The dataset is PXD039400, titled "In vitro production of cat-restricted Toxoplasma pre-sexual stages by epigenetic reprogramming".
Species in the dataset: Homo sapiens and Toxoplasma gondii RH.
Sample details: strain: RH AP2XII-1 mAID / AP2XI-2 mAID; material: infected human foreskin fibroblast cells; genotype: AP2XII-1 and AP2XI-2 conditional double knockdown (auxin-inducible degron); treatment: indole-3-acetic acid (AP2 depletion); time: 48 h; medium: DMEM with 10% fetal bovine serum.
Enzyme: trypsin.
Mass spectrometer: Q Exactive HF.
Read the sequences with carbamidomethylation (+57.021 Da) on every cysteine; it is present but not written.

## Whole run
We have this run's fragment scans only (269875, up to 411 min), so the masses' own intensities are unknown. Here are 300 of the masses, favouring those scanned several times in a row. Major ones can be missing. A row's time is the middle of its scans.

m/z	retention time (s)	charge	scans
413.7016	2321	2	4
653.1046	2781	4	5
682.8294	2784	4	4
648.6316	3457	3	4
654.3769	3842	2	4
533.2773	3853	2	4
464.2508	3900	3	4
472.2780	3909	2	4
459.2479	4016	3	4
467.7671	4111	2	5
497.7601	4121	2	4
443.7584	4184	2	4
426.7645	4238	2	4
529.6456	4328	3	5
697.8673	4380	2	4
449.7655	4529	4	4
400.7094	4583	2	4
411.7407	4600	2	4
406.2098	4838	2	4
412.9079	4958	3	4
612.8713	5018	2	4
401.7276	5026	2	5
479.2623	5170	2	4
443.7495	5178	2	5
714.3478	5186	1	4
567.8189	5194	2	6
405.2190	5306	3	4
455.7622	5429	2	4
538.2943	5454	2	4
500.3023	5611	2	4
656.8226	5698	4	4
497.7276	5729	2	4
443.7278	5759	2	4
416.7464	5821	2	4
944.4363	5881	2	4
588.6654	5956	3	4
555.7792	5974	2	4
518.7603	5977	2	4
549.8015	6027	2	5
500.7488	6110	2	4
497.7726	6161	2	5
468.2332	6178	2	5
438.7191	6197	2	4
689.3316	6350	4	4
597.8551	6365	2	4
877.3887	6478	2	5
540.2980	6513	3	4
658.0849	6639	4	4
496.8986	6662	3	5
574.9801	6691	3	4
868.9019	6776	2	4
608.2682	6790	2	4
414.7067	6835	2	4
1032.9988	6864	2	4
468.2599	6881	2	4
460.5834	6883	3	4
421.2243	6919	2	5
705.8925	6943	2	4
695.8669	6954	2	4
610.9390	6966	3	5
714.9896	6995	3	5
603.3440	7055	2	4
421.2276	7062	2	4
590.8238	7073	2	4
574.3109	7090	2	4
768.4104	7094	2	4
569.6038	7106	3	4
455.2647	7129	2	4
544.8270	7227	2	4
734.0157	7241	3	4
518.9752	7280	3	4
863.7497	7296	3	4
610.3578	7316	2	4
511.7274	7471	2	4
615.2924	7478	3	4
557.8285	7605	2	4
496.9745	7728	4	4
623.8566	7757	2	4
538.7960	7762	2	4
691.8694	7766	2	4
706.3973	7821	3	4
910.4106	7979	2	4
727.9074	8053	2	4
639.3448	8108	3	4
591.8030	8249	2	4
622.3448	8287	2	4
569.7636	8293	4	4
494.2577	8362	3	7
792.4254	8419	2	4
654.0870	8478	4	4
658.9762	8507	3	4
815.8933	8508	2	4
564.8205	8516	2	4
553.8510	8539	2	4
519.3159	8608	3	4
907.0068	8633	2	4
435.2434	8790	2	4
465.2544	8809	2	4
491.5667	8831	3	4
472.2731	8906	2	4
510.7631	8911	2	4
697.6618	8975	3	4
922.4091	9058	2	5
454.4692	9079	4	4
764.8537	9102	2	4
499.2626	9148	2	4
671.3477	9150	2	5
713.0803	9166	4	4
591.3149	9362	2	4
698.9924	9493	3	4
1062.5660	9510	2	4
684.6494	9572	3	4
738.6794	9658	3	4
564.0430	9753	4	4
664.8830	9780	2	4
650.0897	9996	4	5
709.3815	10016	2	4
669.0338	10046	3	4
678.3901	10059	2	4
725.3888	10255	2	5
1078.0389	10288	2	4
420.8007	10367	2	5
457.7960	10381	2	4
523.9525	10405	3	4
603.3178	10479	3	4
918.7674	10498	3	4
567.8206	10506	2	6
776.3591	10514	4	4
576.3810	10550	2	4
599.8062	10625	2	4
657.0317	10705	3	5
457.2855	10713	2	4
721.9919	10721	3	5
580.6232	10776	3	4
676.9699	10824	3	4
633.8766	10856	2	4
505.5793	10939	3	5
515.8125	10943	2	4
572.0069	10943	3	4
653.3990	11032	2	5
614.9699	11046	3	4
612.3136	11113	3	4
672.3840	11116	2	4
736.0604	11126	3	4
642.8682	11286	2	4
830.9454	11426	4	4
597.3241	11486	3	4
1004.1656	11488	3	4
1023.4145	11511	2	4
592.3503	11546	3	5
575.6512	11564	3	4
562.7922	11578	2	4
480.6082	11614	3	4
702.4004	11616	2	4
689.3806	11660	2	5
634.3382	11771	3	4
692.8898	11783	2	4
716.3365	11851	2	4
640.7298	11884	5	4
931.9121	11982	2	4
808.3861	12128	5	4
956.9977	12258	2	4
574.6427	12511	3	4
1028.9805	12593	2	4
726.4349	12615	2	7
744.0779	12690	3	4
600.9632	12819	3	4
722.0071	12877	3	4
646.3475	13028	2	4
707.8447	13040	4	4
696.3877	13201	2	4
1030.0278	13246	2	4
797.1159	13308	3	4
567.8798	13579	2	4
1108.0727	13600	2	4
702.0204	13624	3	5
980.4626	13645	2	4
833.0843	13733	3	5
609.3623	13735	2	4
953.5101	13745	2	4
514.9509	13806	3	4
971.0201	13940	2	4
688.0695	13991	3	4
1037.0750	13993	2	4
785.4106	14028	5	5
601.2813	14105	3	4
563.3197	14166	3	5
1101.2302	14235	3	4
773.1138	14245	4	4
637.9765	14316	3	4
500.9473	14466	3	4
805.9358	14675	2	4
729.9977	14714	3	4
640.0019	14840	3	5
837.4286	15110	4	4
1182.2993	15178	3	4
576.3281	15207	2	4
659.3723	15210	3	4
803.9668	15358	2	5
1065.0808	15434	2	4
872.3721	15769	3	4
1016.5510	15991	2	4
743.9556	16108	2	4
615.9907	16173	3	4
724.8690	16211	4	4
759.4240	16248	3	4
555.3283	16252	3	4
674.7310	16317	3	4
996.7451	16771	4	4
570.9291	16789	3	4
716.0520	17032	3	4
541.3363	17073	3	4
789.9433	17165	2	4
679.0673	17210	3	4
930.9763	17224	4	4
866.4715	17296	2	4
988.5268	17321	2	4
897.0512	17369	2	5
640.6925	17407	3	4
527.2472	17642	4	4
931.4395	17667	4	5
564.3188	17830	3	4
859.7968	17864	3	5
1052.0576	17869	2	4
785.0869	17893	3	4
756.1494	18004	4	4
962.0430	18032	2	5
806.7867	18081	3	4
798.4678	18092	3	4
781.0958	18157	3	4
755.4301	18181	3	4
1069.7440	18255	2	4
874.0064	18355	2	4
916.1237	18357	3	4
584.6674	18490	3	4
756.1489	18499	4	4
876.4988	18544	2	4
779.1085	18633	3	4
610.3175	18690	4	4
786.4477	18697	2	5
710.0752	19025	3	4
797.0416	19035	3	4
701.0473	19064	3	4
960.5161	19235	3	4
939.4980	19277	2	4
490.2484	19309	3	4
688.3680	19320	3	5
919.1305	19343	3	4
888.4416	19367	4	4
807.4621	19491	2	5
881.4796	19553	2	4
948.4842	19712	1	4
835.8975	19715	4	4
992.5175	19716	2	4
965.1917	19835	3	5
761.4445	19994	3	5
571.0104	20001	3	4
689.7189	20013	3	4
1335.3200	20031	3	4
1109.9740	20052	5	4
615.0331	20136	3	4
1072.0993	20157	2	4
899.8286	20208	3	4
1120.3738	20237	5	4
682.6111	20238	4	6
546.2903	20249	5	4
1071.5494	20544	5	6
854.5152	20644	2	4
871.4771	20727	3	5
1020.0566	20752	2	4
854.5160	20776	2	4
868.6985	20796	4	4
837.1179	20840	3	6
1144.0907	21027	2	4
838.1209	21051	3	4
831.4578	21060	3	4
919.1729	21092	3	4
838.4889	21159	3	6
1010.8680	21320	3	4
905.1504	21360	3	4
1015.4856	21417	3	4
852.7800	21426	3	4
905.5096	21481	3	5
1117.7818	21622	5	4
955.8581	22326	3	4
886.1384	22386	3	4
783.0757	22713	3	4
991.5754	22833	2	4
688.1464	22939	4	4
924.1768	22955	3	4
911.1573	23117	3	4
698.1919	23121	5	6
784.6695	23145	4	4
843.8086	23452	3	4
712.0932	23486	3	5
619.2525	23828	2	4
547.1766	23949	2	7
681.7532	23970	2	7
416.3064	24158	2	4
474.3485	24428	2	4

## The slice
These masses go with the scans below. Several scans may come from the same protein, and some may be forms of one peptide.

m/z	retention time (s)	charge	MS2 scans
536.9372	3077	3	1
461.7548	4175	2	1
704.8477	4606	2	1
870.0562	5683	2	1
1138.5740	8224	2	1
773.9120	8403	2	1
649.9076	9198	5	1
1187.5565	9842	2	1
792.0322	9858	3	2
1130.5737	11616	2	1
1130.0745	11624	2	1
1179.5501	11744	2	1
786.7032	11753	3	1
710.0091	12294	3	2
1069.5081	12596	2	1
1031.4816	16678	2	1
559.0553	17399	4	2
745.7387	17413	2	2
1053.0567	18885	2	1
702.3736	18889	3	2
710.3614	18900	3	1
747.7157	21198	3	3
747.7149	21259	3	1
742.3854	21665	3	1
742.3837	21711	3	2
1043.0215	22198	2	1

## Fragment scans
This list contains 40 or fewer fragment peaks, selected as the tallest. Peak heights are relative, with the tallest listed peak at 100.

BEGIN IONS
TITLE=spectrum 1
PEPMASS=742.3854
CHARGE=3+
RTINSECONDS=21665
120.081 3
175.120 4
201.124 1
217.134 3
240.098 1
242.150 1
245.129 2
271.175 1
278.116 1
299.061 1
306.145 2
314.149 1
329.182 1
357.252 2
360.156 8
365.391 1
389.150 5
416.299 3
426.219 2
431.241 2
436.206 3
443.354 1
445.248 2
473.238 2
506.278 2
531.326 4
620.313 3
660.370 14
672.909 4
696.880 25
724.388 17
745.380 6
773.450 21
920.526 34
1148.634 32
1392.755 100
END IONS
Candidates, best first:
  MEQLSPFPFDLFIEDLKR - 99%
Source protein: 2-oxoglutarate dehydrogenase, mitochondrial (BN1205_103920, A0A125YTY5, Toxoplasma gondii)
Labelled peaks: 120.081 imm. F | 175.120 y1 | 201.124 internal-LS | 217.134 internal-PF-CO | 242.150 internal-QL | 245.129 internal-PF | 329.182 internal-QLS | 360.156 internal-PFD | 389.150 b3 | 416.299 y3 | 445.248 internal-LSPF | 473.238 internal-PFDL | 531.326 y4 | 620.313 internal-PFDLF | 660.370 y5 | 696.880 y11^2 | 773.450 y6 | 920.526 y7 | 1148.634 y9 | 1392.755 y11

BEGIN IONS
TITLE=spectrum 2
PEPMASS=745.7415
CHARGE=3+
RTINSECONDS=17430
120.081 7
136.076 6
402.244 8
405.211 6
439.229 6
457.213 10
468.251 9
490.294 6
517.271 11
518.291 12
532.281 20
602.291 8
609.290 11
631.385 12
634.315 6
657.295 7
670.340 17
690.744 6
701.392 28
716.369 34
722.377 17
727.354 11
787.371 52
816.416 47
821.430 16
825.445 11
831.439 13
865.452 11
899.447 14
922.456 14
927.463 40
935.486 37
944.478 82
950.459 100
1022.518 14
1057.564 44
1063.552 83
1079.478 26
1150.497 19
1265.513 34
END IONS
Candidates, best first:
  KLHDQELAQLLQDALDINR with an M+2 precursor - 90%
Source protein: 2-oxoglutarate dehydrogenase, mitochondrial (BN1205_103920, A0A125YTY5, Toxoplasma gondii)
Labelled peaks: 402.244 y3 | 468.251 b8^2 | 517.271 y4 | 532.281 b9^2 | 701.392 y6 | 816.416 y7 | 927.463 y8-NH3 | 935.486 b8 | 944.478 y8 | 1057.564 y9 | 1063.552 b9

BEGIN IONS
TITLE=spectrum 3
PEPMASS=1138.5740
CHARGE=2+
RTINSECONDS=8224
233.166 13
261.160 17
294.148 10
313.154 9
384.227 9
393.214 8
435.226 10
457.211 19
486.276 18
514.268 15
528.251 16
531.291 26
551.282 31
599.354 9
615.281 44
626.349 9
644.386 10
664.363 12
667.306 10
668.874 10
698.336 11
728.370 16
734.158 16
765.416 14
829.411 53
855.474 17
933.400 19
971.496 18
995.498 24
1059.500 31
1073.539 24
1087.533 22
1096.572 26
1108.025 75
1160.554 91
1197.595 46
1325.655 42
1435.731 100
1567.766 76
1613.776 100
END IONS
Candidates, best first:
  IFVGNLNQQTTTETLSAYM(ox)K with an M+1 precursor - 95%
Source protein: RNA recognition motif-containing protein (TGRH88_049550, A0A7J6JVH2, Toxoplasma gondii)
Labelled peaks: 233.166 a2 | 261.160 b2 | 294.148 y2 | 384.227 internal-VGNL | 393.214 y3-CH4SO | 435.226 internal-LSAY | 457.211 y3 | 514.268 b5-NH3 | 528.251 y4 | 531.291 b5 | 551.282 y5-CH4SO | 615.281 y5 | 644.386 b6 | 664.363 y6-CH4SO | 728.370 y6 | 765.416 y7-CH4SO | 829.411 y7 | 1059.500 y9 | 1160.554 y10 | 1197.595 y11-CH4SO | 1325.655 y12-CH4SO | 1567.766 y14-CH4SO

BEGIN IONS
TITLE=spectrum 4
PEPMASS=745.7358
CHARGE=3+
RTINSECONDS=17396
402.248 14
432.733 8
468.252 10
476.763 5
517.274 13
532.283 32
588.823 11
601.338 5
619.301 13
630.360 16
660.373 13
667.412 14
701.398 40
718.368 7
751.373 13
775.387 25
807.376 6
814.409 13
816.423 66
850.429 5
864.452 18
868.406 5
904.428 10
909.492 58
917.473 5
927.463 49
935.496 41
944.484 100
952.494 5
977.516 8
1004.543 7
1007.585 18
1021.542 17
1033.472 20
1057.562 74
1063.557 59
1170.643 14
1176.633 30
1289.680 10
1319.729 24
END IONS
Candidates, best first:
  KLHDQELAQLLQDALDINR with an M+2 precursor - 99%
Source protein: 2-oxoglutarate dehydrogenase, mitochondrial (BN1205_103920, A0A125YTY5, Toxoplasma gondii)
Labelled peaks: 402.248 y3 | 432.733 b7^2 | 468.252 b8^2 | 517.274 y4 | 532.283 b9^2 | 588.823 b10^2 | 630.360 y5 | 701.398 y6 | 751.373 b6 | 816.423 y7 | 864.452 b7 | 917.473 b8-H2O | 927.463 y8-NH3 | 935.496 b8 | 944.484 y8 | 1021.542 b18-NH3^2 | 1057.562 y9 | 1063.557 b9 | 1170.643 y10 | 1176.633 b10

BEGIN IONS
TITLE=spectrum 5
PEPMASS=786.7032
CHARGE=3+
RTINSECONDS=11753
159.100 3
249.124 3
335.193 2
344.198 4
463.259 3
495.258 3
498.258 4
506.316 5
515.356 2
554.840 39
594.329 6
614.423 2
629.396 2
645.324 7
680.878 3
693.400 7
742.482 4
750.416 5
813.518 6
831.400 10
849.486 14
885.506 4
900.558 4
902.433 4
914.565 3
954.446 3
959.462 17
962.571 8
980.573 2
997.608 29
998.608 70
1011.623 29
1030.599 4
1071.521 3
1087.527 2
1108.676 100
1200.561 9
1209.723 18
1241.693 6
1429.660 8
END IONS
Candidates, best first:
  SVVWAQEEPMNQGAWFYTSK - 90%
Source protein: 2-oxoglutarate dehydrogenase, mitochondrial (BN1205_103920, A0A125YTY5, Toxoplasma gondii)
Labelled peaks: 335.193 y3 | 498.258 y4 | 645.324 y5 | 831.400 y6 | 902.433 y7 | 959.462 y8 | 1087.527 y9 | 1429.660 y12
Probably mixed in: FTITPPTAQVVGVLK (2+), giving 249.124 b2 | 463.259 b4 | 515.356 y5 | 614.423 y6 | 742.482 y7 | 813.518 y8 | 914.565 y9 | 1011.623 y10 | 1108.676 y11 | 1209.723 y12

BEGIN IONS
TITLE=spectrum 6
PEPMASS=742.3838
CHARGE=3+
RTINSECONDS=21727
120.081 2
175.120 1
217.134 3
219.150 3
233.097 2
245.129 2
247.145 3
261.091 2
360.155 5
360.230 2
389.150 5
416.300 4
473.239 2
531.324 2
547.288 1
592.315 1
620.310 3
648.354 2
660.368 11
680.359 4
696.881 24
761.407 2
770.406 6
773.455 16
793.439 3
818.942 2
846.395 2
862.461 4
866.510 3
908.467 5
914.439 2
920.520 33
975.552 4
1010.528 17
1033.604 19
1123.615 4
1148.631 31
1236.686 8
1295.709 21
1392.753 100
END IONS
The same precursor as scan 1. The peaks in common include scan 1's y3, y4, y5, y6, y7, y9, y11 and y11^2.
Candidates, best first:
  MEQLSPFPFDLFIEDLKR - 99%
Source protein: 2-oxoglutarate dehydrogenase, mitochondrial (BN1205_103920, A0A125YTY5, Toxoplasma gondii)
Labelled peaks: 120.081 imm. F | 175.120 y1 | 217.134 internal-PF-CO | 233.097 a2 | 245.129 internal-PF | 261.091 b2 | 360.155 internal-PFD | 389.150 b3 | 416.300 y3 | 473.239 internal-PFDL | 531.324 y4 | 620.310 internal-PFDLF | 648.354 y10^2 | 660.368 y5 | 696.881 y11^2 | 761.407 y12-H2O^2 | 773.455 y6 | 818.942 y13^2 | 862.461 y14^2 | 920.520 y7 | 1033.604 y8 | 1148.631 y9 | 1295.709 y10 | 1392.753 y11

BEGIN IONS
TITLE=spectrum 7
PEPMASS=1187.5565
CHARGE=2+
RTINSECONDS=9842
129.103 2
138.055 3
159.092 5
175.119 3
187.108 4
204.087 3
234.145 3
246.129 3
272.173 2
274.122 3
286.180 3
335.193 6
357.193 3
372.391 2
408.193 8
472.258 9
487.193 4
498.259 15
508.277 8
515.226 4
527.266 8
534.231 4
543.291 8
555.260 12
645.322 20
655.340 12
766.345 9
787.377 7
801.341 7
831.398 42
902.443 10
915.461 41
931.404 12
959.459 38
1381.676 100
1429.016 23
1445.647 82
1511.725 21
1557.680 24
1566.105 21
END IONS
Compared with scan 5, this peptide measures about 16.01 Da heavier. Recurring here: that scan's y3, y4, y5, y6, y7 and y8. Moved by the same mass: scan 5's y12 to 1445.647.
Candidates, best first:
  SVVWAQEEPM(ox)NQGAWFYTSK - 90%
Source protein: 2-oxoglutarate dehydrogenase, mitochondrial (BN1205_103920, A0A125YTY5, Toxoplasma gondii)
Labelled peaks: 129.103 y1-H2O | 159.092 imm. W | 187.108 b2 | 234.145 y2 | 286.180 b3 | 335.193 y3 | 357.193 internal-VWA | 472.258 b4 | 498.259 y4 | 515.226 internal-WAQE | 543.291 b5 | 645.322 y5 | 831.398 y6 | 902.443 y7 | 959.459 y8 | 1445.647 y12 | 1557.680 y13-NH3

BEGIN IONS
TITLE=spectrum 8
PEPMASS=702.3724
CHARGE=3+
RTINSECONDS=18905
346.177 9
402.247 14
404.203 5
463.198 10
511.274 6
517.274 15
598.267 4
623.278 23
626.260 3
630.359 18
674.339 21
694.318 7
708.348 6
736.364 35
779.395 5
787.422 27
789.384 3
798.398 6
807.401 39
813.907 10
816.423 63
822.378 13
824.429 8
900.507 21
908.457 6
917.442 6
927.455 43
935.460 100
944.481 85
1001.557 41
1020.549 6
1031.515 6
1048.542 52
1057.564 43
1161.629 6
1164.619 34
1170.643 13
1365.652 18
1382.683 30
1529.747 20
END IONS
Candidates, best first:
  LHDQELAQLLQDALDINR - 99%
Source protein: 2-oxoglutarate dehydrogenase, mitochondrial (BN1205_103920, A0A125YTY5, Toxoplasma gondii)
Labelled peaks: 402.247 y3 | 404.203 b7^2 | 517.274 y4 | 623.278 b5 | 630.359 y5 | 736.364 b6 | 789.384 b7-H2O | 807.401 b7 | 816.423 y7 | 917.442 b8-H2O | 927.455 y8-NH3 | 935.460 b8 | 944.481 y8 | 1020.549 a9 | 1031.515 b9-NH3 | 1048.542 b9 | 1057.564 y9 | 1161.629 b10 | 1170.643 y10

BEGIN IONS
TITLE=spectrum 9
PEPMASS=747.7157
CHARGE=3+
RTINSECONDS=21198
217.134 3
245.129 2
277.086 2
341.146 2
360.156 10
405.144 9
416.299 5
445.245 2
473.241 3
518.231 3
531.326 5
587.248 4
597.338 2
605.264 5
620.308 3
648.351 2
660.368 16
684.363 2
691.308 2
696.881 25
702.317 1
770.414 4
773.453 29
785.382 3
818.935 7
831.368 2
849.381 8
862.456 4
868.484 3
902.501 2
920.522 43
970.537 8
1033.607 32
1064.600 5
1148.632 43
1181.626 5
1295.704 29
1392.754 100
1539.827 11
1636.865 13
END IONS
Compared with scan 1, this peptide measures about 15.99 Da heavier. Shared peaks include scan 1's y3, y4, y5, y6, y7, y9, y11 and y11^2. Shifted by that mass: that scan's b3 to 405.144.
Candidates, best first:
  M(ox)EQLSPFPFDLFIEDLKR - 99%
Source protein: 2-oxoglutarate dehydrogenase, mitochondrial (BN1205_103920, A0A125YTY5, Toxoplasma gondii)
Labelled peaks: 217.134 internal-PF-CO | 245.129 internal-PF | 277.086 b2 | 341.146 b3-CH4SO | 360.156 internal-PFD | 405.144 b3 | 416.299 y3 | 445.245 internal-LSPF | 473.241 internal-PFDL | 518.231 b4 | 531.326 y4 | 587.248 b5-H2O | 605.264 b5 | 620.308 internal-PFDLF | 648.351 y10^2 | 660.368 y5 | 696.881 y11^2 | 702.317 b6 | 770.414 y12^2 | 773.453 y6 | 785.382 b7-CH4SO | 818.935 y13^2 | 831.368 b7-H2O | 849.381 b7 | 862.456 y14^2 | 920.522 y7 | 1033.607 y8 | 1148.632 y9 | 1295.704 y10 | 1392.754 y11 | 1539.827 y12 | 1636.865 y13

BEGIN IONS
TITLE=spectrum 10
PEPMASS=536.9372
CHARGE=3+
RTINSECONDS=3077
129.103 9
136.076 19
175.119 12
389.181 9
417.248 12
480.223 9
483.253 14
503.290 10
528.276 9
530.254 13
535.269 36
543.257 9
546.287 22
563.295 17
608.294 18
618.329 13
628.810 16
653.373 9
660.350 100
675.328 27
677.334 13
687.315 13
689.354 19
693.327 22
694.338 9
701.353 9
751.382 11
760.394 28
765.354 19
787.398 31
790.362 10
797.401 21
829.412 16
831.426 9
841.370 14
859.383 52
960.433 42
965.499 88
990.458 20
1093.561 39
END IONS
Candidates, best first:
  SPAPYGAPAHPGAYPR - 99%
Source protein: RNA recognition motif-containing protein (TGRH88_049550, A0A7J6JVH2, Toxoplasma gondii)
Labelled peaks: 136.076 imm. Y | 175.119 y1 | 389.181 internal-APYG | 483.253 y9^2 | 543.257 b12-H2O^2 | 563.295 y5 | 628.810 y12^2 | 660.350 y6 | 677.334 y13^2 | 797.401 y7 | 965.499 y9 | 1093.561 y11

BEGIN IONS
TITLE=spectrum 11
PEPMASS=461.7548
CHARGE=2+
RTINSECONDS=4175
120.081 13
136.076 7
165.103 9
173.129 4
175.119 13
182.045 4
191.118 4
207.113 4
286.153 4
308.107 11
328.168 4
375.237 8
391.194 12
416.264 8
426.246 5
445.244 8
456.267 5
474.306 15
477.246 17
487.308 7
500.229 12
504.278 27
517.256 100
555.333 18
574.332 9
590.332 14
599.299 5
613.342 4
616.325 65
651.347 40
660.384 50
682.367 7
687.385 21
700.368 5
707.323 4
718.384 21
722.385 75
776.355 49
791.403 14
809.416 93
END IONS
Candidates, best first:
  LSAFLSER - 99%
Source protein: RNA recognition motif-containing protein (TGRH88_049550, A0A7J6JVH2, Toxoplasma gondii)
Labelled peaks: 120.081 imm. F | 173.129 a2 | 175.119 y1 | 286.153 y2-H2O | 391.194 y3 | 504.278 y4 | 651.347 y5 | 722.385 y6 | 791.403 y7-H2O | 809.416 y7

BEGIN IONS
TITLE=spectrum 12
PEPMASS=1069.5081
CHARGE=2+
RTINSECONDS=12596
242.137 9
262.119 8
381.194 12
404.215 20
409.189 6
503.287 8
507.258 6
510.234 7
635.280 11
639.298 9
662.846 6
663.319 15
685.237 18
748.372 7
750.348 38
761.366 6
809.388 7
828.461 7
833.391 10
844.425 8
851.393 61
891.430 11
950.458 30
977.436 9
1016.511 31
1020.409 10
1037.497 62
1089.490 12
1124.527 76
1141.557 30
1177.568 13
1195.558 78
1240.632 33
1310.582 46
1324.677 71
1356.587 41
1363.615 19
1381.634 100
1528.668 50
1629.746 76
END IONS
Candidates, best first:
  GFGFVTFADASSVTSCVGAEK with an M+1 precursor - 99%
Source protein: RNA recognition motif-containing protein (TGRH88_049550, A0A7J6JVH2, Toxoplasma gondii)
Labelled peaks: 262.119 b3 | 381.194 a4 | 404.215 y4 | 409.189 b4 | 503.287 y5 | 663.319 y6 | 750.348 y7 | 833.391 y8-H2O | 851.393 y8 | 950.458 y9 | 1037.497 y10 | 1124.527 y11 | 1195.558 y12 | 1310.582 y13 | 1363.615 y14-H2O | 1381.634 y14 | 1629.746 y16

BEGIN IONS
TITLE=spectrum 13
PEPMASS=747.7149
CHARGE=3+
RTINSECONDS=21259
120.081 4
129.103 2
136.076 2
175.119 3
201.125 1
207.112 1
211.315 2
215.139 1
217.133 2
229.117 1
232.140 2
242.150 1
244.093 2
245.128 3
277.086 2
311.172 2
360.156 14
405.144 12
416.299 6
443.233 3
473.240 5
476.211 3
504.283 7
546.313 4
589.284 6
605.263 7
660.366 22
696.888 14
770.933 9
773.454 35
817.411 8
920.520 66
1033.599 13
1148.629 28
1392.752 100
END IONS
Same precursor as scan 9. Recurring here: that scan's b5, y3, y5, y6, y7, y8, y9 and y11.
Candidates, best first:
  M(ox)EQLSPFPFDLFIEDLKR - 99%
Source protein: 2-oxoglutarate dehydrogenase, mitochondrial (BN1205_103920, A0A125YTY5, Toxoplasma gondii)
Labelled peaks: 120.081 imm. F | 175.119 y1 | 201.125 internal-LS | 217.133 internal-PF-CO | 229.117 internal-DL | 242.150 internal-QL | 245.128 internal-PF | 277.086 b2 | 360.156 internal-PFD | 405.144 b3 | 416.299 y3 | 473.240 internal-PFDL | 605.263 b5 | 660.366 y5 | 773.454 y6 | 920.520 y7 | 1033.599 y8 | 1148.629 y9 | 1392.752 y11

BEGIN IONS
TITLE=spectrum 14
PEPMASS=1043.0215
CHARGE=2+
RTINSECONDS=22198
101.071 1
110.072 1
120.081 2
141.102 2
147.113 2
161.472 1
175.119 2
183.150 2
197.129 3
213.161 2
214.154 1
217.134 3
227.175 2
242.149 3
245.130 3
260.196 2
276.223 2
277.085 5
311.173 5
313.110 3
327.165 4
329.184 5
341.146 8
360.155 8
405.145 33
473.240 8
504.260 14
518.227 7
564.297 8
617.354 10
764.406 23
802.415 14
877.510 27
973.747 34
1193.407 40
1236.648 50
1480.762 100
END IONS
Compared with scan 13, the neutral mass is about 156.09 Da lighter. Recurring here: that scan's b2 and b3. Shifted by that mass: that scan's y5 to 504.260 (y4 here), y6 to 617.354 (y5 here), y8 to 877.510 (y7 here), y11 to 1236.648 (y10 here).
Candidates, best first:
  M(ox)EQLSPFPFDLFIEDLK - 99%
Source protein: 2-oxoglutarate dehydrogenase, mitochondrial (BN1205_103920, A0A125YTY5, Toxoplasma gondii)
Labelled peaks: 101.071 imm. Q | 120.081 imm. F | 147.113 y1 | 214.154 internal-QL-CO | 217.134 internal-PF-CO | 242.149 internal-QL | 245.130 internal-PF | 260.196 y2 | 277.085 b2 | 311.173 internal-QLS-H2O | 329.184 internal-QLS | 341.146 b3-CH4SO | 360.155 internal-PFD | 405.145 b3 | 473.240 internal-PFDL | 504.260 y4 | 518.227 b4 | 617.354 y5 | 764.406 y6 | 877.510 y7 | 1236.648 y10 | 1480.762 y12

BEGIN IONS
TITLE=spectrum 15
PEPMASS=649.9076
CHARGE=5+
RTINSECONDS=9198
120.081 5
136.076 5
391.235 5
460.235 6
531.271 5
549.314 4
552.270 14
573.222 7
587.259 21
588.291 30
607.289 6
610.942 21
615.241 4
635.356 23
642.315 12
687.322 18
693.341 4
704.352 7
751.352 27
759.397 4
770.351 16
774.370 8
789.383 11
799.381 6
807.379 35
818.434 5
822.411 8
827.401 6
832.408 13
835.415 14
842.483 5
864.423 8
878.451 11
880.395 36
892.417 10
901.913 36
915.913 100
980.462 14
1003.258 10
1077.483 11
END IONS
Candidates, best first:
  GREDN(deam)GYDRPHAGLYGAPPEIDLYGAGPMR - 85%
Source protein: RNA recognition motif-containing protein (TGRH88_049550, A0A7J6JVH2, Toxoplasma gondii)
Labelled peaks: 136.076 imm. Y | 460.235 y4 | 531.271 y5 | 573.222 b5 | 587.259 b16^3 | 588.291 y6 | 610.942 b17^3 | 751.352 y7 | 770.351 b14^2 | 864.423 y8 | 880.395 b16^2 | 915.913 b17^2 | 1077.483 b20^2

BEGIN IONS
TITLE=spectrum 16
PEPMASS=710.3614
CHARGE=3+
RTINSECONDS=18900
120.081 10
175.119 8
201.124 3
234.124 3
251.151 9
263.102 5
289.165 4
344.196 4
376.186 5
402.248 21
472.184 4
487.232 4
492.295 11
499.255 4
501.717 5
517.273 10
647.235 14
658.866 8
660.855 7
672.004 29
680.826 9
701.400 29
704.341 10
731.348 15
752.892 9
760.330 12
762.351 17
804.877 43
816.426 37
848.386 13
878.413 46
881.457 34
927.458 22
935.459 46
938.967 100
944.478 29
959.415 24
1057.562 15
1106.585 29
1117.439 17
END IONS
Compared with scan 8, the neutral mass is about 23.97 Da heavier. Shared peaks include scan 8's y3, y4, y7, y8 and y9. Moved by the same mass: scan 8's b5 to 647.235, b6 to 760.330, b8 to 959.415.
Candidates, best first:
  LHDQELAQLLQDALDINR with an aluminium ion in place of three protons (+23.958 Da) (unlocalised) - 90%
Source protein: 2-oxoglutarate dehydrogenase, mitochondrial (BN1205_103920, A0A125YTY5, Toxoplasma gondii)
Labelled peaks: 175.119 y1 | 251.151 b2 | 289.165 y2 | 402.248 y3 | 499.255 y4-H2O | 517.273 y4 | 647.235 b5 | 701.400 y6 | 704.341 prec-H2O^3 | 760.330 b6 | 816.426 y7 | 927.458 y8-NH3 | 944.478 y8 | 959.415 b8 | 1057.562 y9

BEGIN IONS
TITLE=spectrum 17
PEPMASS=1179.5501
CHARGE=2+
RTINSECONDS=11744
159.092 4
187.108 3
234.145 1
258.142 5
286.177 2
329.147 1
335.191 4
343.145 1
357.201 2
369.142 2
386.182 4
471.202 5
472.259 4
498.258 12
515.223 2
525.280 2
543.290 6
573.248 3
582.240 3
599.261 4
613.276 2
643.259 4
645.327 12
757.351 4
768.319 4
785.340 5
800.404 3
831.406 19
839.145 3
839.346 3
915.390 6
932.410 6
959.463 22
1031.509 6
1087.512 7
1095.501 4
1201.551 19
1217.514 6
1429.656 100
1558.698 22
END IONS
Same neutral mass as scan 5, at another charge and at about the same time. The peaks in common include that scan's y3, y4, y5, y6, y8, y9 and y12.
Candidates, best first:
  SVVWAQEEPMNQGAWFYTSK - 99%
Source protein: 2-oxoglutarate dehydrogenase, mitochondrial (BN1205_103920, A0A125YTY5, Toxoplasma gondii)
Labelled peaks: 159.092 imm. W | 187.108 b2 | 234.145 y2 | 286.177 b3 | 329.147 internal-AQE | 335.191 y3 | 343.145 internal-PMN | 386.182 internal-WAQ | 471.202 internal-PMNQ | 472.259 b4 | 498.258 y4 | 515.223 internal-WAQE | 525.280 b5-H2O | 543.290 b5 | 599.261 internal-PMNQGA | 645.327 y5 | 800.404 b7 | 831.406 y6 | 959.463 y8 | 1087.512 y9 | 1201.551 y10 | 1429.656 y12 | 1558.698 y13

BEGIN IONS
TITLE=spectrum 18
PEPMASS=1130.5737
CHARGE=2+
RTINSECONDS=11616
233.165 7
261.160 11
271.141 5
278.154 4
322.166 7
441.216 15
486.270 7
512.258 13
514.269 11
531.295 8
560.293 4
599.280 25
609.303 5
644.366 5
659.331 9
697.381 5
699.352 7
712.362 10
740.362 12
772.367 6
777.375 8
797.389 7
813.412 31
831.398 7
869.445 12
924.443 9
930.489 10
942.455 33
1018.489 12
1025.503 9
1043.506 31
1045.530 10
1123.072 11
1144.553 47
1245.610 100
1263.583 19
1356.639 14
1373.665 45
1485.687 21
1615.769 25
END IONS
Candidates, best first:
  IFVGNLNQQTTTETLSAYMK with an M+1 precursor - 99%
Source protein: RNA recognition motif-containing protein (TGRH88_049550, A0A7J6JVH2, Toxoplasma gondii)
Labelled peaks: 233.165 a2 | 261.160 b2 | 271.141 internal-VGN | 278.154 y2 | 441.216 y3 | 512.258 y4 | 514.269 b5-NH3 | 531.295 b5 | 599.280 y5 | 644.366 b6 | 712.362 y6 | 813.412 y7 | 869.445 b8-NH3 | 924.443 y8-H2O | 942.455 y8 | 1025.503 y9-H2O | 1043.506 y9 | 1144.553 y10 | 1245.610 y11 | 1356.639 y12-NH3 | 1373.665 y12 | 1615.769 y14

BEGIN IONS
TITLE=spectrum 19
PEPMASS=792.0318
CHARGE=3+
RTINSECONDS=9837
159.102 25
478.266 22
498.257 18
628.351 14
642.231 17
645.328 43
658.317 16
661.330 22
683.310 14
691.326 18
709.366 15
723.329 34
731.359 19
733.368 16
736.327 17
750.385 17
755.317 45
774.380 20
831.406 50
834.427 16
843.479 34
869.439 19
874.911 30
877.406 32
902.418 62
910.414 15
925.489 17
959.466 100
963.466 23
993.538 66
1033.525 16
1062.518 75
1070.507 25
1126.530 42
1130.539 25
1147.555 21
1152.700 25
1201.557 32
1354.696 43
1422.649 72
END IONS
The same neutral mass as scan 7, at another charge and at about the same time. Shared peaks include scan 7's y4, y5, y6 and y8.
Candidates, best first:
  SVVWAQEEPM(ox)NQGAWFYTSK - 90%
Source protein: 2-oxoglutarate dehydrogenase, mitochondrial (BN1205_103920, A0A125YTY5, Toxoplasma gondii)
Labelled peaks: 498.257 y4 | 645.328 y5 | 723.329 y12^2 | 831.406 y6 | 959.466 y8 | 1070.507 y9-NH3 | 1201.557 y10

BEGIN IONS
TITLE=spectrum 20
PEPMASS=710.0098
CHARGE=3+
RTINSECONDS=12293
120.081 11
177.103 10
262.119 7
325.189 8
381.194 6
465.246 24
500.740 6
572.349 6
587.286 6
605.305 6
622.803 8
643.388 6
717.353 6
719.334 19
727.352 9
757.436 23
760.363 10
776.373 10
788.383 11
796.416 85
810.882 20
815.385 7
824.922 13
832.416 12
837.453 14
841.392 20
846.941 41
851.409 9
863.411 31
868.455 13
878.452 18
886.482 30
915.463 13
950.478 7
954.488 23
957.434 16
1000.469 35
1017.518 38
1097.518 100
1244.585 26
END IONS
Candidates, best first:
  GFGFVTFQFPHSAQNCVGK - 90%
Source protein: RNA recognition motif-containing protein (TGRH88_049550, A0A7J6JVH2, Toxoplasma gondii)
Labelled peaks: 120.081 imm. F | 177.103 a2 | 262.119 b3 | 500.740 y9^2 | 622.803 y11^2 | 760.363 y13^2 | 776.373 y7 | 810.882 y14^2 | 851.409 y15-H2O^2 | 863.411 y8 | 1000.469 y9 | 1097.518 y10 | 1244.585 y11

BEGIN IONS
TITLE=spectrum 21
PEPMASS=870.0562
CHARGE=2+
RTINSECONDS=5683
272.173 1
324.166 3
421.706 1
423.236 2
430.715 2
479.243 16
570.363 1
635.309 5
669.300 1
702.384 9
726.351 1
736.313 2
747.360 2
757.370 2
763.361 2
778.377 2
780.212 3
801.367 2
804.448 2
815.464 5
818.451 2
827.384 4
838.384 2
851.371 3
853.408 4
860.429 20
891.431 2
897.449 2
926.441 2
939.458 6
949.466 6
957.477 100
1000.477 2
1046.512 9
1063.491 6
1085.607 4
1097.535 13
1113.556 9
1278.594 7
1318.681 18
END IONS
Candidates, best first: no confident match

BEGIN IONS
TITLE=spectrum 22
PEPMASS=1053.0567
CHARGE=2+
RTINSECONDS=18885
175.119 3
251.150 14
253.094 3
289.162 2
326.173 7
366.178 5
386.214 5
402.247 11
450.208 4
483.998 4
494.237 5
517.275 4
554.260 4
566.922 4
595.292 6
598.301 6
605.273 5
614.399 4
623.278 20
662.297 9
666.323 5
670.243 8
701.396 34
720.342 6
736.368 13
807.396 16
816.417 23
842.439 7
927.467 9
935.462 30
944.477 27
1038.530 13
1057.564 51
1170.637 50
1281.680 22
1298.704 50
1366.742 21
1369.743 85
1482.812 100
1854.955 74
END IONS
The same neutral mass as scan 8, in a different charge state and at about the same time. Shared peaks include scan 8's b7, b8, y3, y4, y7, y8, y9 and y10.
Candidates, best first:
  LHDQELAQLLQDALDINR - 99%
Source protein: 2-oxoglutarate dehydrogenase, mitochondrial (BN1205_103920, A0A125YTY5, Toxoplasma gondii)
Labelled peaks: 175.119 y1 | 251.150 b2 | 253.094 internal-HD | 289.162 y2 | 366.178 b3 | 402.247 y3 | 494.237 b4 | 517.275 y4 | 605.273 b5-H2O | 623.278 b5 | 701.396 y6 | 736.368 b6 | 807.396 b7 | 816.417 y7 | 927.467 y8-NH3 | 935.462 b8 | 944.477 y8 | 1057.564 y9 | 1170.637 y10 | 1281.680 y11-NH3 | 1298.704 y11 | 1369.743 y12 | 1482.812 y13 | 1854.955 y16

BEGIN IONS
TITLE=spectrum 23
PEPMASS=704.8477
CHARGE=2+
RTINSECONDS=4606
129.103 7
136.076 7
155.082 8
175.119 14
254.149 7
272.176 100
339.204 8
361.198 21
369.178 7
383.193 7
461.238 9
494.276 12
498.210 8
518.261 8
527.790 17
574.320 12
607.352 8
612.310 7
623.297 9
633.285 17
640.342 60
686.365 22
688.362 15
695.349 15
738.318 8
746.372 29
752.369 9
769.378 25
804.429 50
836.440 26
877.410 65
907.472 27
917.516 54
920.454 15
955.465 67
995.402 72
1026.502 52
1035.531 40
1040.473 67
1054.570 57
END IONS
Candidates, best first:
  GPVEAWEPGVDPR - 99%
Source protein: RNA recognition motif-containing protein (TGRH88_049550, A0A7J6JVH2, Toxoplasma gondii)
Labelled peaks: 155.082 b2 | 175.119 y1 | 254.149 b3 | 369.178 internal-PGVD | 383.193 b4 | 640.342 y6 | 769.378 y7 | 955.465 y8 | 1026.502 y9

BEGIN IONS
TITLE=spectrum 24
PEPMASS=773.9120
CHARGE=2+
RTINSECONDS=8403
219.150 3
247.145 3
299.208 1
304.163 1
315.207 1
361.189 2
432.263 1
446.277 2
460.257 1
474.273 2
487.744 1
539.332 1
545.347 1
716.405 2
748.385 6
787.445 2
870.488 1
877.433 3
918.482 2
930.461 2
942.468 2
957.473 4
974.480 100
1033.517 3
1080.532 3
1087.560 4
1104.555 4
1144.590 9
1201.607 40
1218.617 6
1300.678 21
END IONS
Candidates, best first:
  VFVGGIPETLTEER - 99%
Source protein: RNA recognition motif-containing protein (TGRH88_049550, A0A7J6JVH2, Toxoplasma gondii)
Labelled peaks: 219.150 a2 | 247.145 b2 | 304.163 y2 | 361.189 internal-FVGG | 432.263 a5 | 460.257 b5 | 487.744 y8^2 | 748.385 y6 | 877.433 y7 | 974.480 y8 | 1087.560 y9 | 1144.590 y10 | 1201.607 y11 | 1300.678 y12

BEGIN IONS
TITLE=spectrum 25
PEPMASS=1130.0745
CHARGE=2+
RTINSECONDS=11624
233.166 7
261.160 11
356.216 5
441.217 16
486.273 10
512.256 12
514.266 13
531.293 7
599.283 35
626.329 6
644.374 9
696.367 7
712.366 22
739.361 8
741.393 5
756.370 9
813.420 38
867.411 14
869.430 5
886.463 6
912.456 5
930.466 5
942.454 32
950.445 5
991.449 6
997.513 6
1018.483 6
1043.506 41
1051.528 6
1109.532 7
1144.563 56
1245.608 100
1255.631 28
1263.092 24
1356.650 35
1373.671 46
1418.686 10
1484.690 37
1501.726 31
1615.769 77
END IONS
Candidates, best first:
  IFVGNLNQQTTTETLSAYMK - 99%
Source protein: RNA recognition motif-containing protein (TGRH88_049550, A0A7J6JVH2, Toxoplasma gondii)
Labelled peaks: 233.166 a2 | 261.160 b2 | 441.217 y3 | 512.256 y4 | 514.266 b5-NH3 | 531.293 b5 | 599.283 y5 | 644.374 b6 | 712.366 y6 | 741.393 b7-NH3 | 813.420 y7 | 886.463 b8 | 942.454 y8 | 950.445 y17^2 | 997.513 b9-NH3 | 1043.506 y9 | 1144.563 y10 | 1245.608 y11 | 1356.650 y12-NH3 | 1373.671 y12 | 1484.690 y13-NH3 | 1501.726 y13 | 1615.769 y14

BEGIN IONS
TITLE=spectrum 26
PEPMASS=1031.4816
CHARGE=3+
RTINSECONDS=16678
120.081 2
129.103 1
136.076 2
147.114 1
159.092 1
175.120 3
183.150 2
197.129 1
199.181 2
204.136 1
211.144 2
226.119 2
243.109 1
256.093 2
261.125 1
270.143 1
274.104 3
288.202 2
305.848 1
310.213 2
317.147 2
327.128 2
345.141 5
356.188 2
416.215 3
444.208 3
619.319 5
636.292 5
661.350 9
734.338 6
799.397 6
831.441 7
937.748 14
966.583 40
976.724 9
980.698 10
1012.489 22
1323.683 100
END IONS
Candidates, best first: none found

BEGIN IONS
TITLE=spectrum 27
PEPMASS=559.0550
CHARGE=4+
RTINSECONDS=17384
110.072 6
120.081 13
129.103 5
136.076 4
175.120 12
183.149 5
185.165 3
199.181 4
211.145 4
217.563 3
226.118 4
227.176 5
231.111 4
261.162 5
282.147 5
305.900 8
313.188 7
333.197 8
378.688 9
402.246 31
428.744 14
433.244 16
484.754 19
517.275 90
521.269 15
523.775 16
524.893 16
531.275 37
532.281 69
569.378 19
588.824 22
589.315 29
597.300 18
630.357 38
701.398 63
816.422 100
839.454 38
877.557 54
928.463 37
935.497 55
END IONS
Against scan 22, the neutral mass is about 128.09 Da heavier. Shared peaks include scan 22's y1, y3, y4, y6 and y7. Moved by the same mass: that scan's b7 to 935.497 (b8 here).
Candidates, best first:
  KLHDQELAQLLQDALDINR - 99%
Source protein: 2-oxoglutarate dehydrogenase, mitochondrial (BN1205_103920, A0A125YTY5, Toxoplasma gondii)
Labelled peaks: 110.072 imm. H | 175.120 y1 | 199.181 internal-LL-CO | 227.176 internal-LL | 313.188 internal-LAQ | 402.246 y3 | 517.275 y4 | 523.775 b9-NH3^2 | 532.281 b9^2 | 588.824 b10^2 | 630.357 y5 | 701.398 y6 | 816.422 y7 | 935.497 b8

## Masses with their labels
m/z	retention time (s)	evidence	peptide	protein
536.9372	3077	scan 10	SPAPYGAPAHPGAYPR	RNA recognition motif-containing protein (A0A7J6JVH2)
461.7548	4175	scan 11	LSAFLSER	RNA recognition motif-containing protein (A0A7J6JVH2)
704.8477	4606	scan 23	GPVEAWEPGVDPR	RNA recognition motif-containing protein (A0A7J6JVH2)
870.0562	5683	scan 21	unknown	-
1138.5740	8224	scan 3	IFVGNLNQQTTTETLSAYM(ox)K with an M+1 precursor	RNA recognition motif-containing protein (A0A7J6JVH2)
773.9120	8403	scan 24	VFVGGIPETLTEER	RNA recognition motif-containing protein (A0A7J6JVH2)
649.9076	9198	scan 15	GREDN(deam)GYDRPHAGLYGAPPEIDLYGAGPMR	RNA recognition motif-containing protein (A0A7J6JVH2)
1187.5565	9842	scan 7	SVVWAQEEPM(ox)NQGAWFYTSK	2-oxoglutarate dehydrogenase, mitochondrial (A0A125YTY5)
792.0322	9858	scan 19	SVVWAQEEPM(ox)NQGAWFYTSK	2-oxoglutarate dehydrogenase, mitochondrial (A0A125YTY5)
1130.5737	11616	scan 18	IFVGNLNQQTTTETLSAYMK with an M+1 precursor	RNA recognition motif-containing protein (A0A7J6JVH2)
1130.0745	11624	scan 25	IFVGNLNQQTTTETLSAYMK	RNA recognition motif-containing protein (A0A7J6JVH2)
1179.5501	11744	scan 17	SVVWAQEEPMNQGAWFYTSK	2-oxoglutarate dehydrogenase, mitochondrial (A0A125YTY5)
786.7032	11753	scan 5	SVVWAQEEPMNQGAWFYTSK	2-oxoglutarate dehydrogenase, mitochondrial (A0A125YTY5)
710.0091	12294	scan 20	GFGFVTFQFPHSAQNCVGK	RNA recognition motif-containing protein (A0A7J6JVH2)
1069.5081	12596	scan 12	GFGFVTFADASSVTSCVGAEK with an M+1 precursor	RNA recognition motif-containing protein (A0A7J6JVH2)
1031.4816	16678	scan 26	unknown	-
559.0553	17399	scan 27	KLHDQELAQLLQDALDINR	2-oxoglutarate dehydrogenase, mitochondrial (A0A125YTY5)
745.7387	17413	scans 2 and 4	KLHDQELAQLLQDALDINR with an M+2 precursor	2-oxoglutarate dehydrogenase, mitochondrial (A0A125YTY5)
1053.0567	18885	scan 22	LHDQELAQLLQDALDINR	2-oxoglutarate dehydrogenase, mitochondrial (A0A125YTY5)
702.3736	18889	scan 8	LHDQELAQLLQDALDINR	2-oxoglutarate dehydrogenase, mitochondrial (A0A125YTY5)
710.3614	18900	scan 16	LHDQELAQLLQDALDINR, carrying an aluminium ion in place of three protons (+23.958 Da) at an undetermined site	2-oxoglutarate dehydrogenase, mitochondrial (A0A125YTY5)
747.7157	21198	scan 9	M(ox)EQLSPFPFDLFIEDLKR	2-oxoglutarate dehydrogenase, mitochondrial (A0A125YTY5)
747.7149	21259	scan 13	M(ox)EQLSPFPFDLFIEDLKR	2-oxoglutarate dehydrogenase, mitochondrial (A0A125YTY5)
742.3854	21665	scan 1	MEQLSPFPFDLFIEDLKR	2-oxoglutarate dehydrogenase, mitochondrial (A0A125YTY5)
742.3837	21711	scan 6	MEQLSPFPFDLFIEDLKR	2-oxoglutarate dehydrogenase, mitochondrial (A0A125YTY5)
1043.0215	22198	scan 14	M(ox)EQLSPFPFDLFIEDLK	2-oxoglutarate dehydrogenase, mitochondrial (A0A125YTY5)

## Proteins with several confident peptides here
- Scans 1, 2, 4, 5, 6, 7, 8, 9, 13, 14, 16, 17, 19, 22 and 27: 5 peptides of 2-oxoglutarate dehydrogenase, mitochondrial (BN1205_103920, A0A125YTY5, Toxoplasma gondii). These scans cover residues 1005-1022, 1028-1047 and 1082-1100 of its 1116 residues.
- Scans 3, 10, 11, 12, 15, 18, 20, 23, 24 and 25: 8 peptides of RNA recognition motif-containing protein (TGRH88_049550, A0A7J6JVH2, Toxoplasma gondii). These scans cover residues 23-51, 97-116, 137-157, 189-210, 230-248 and 284-313 of its 426 residues.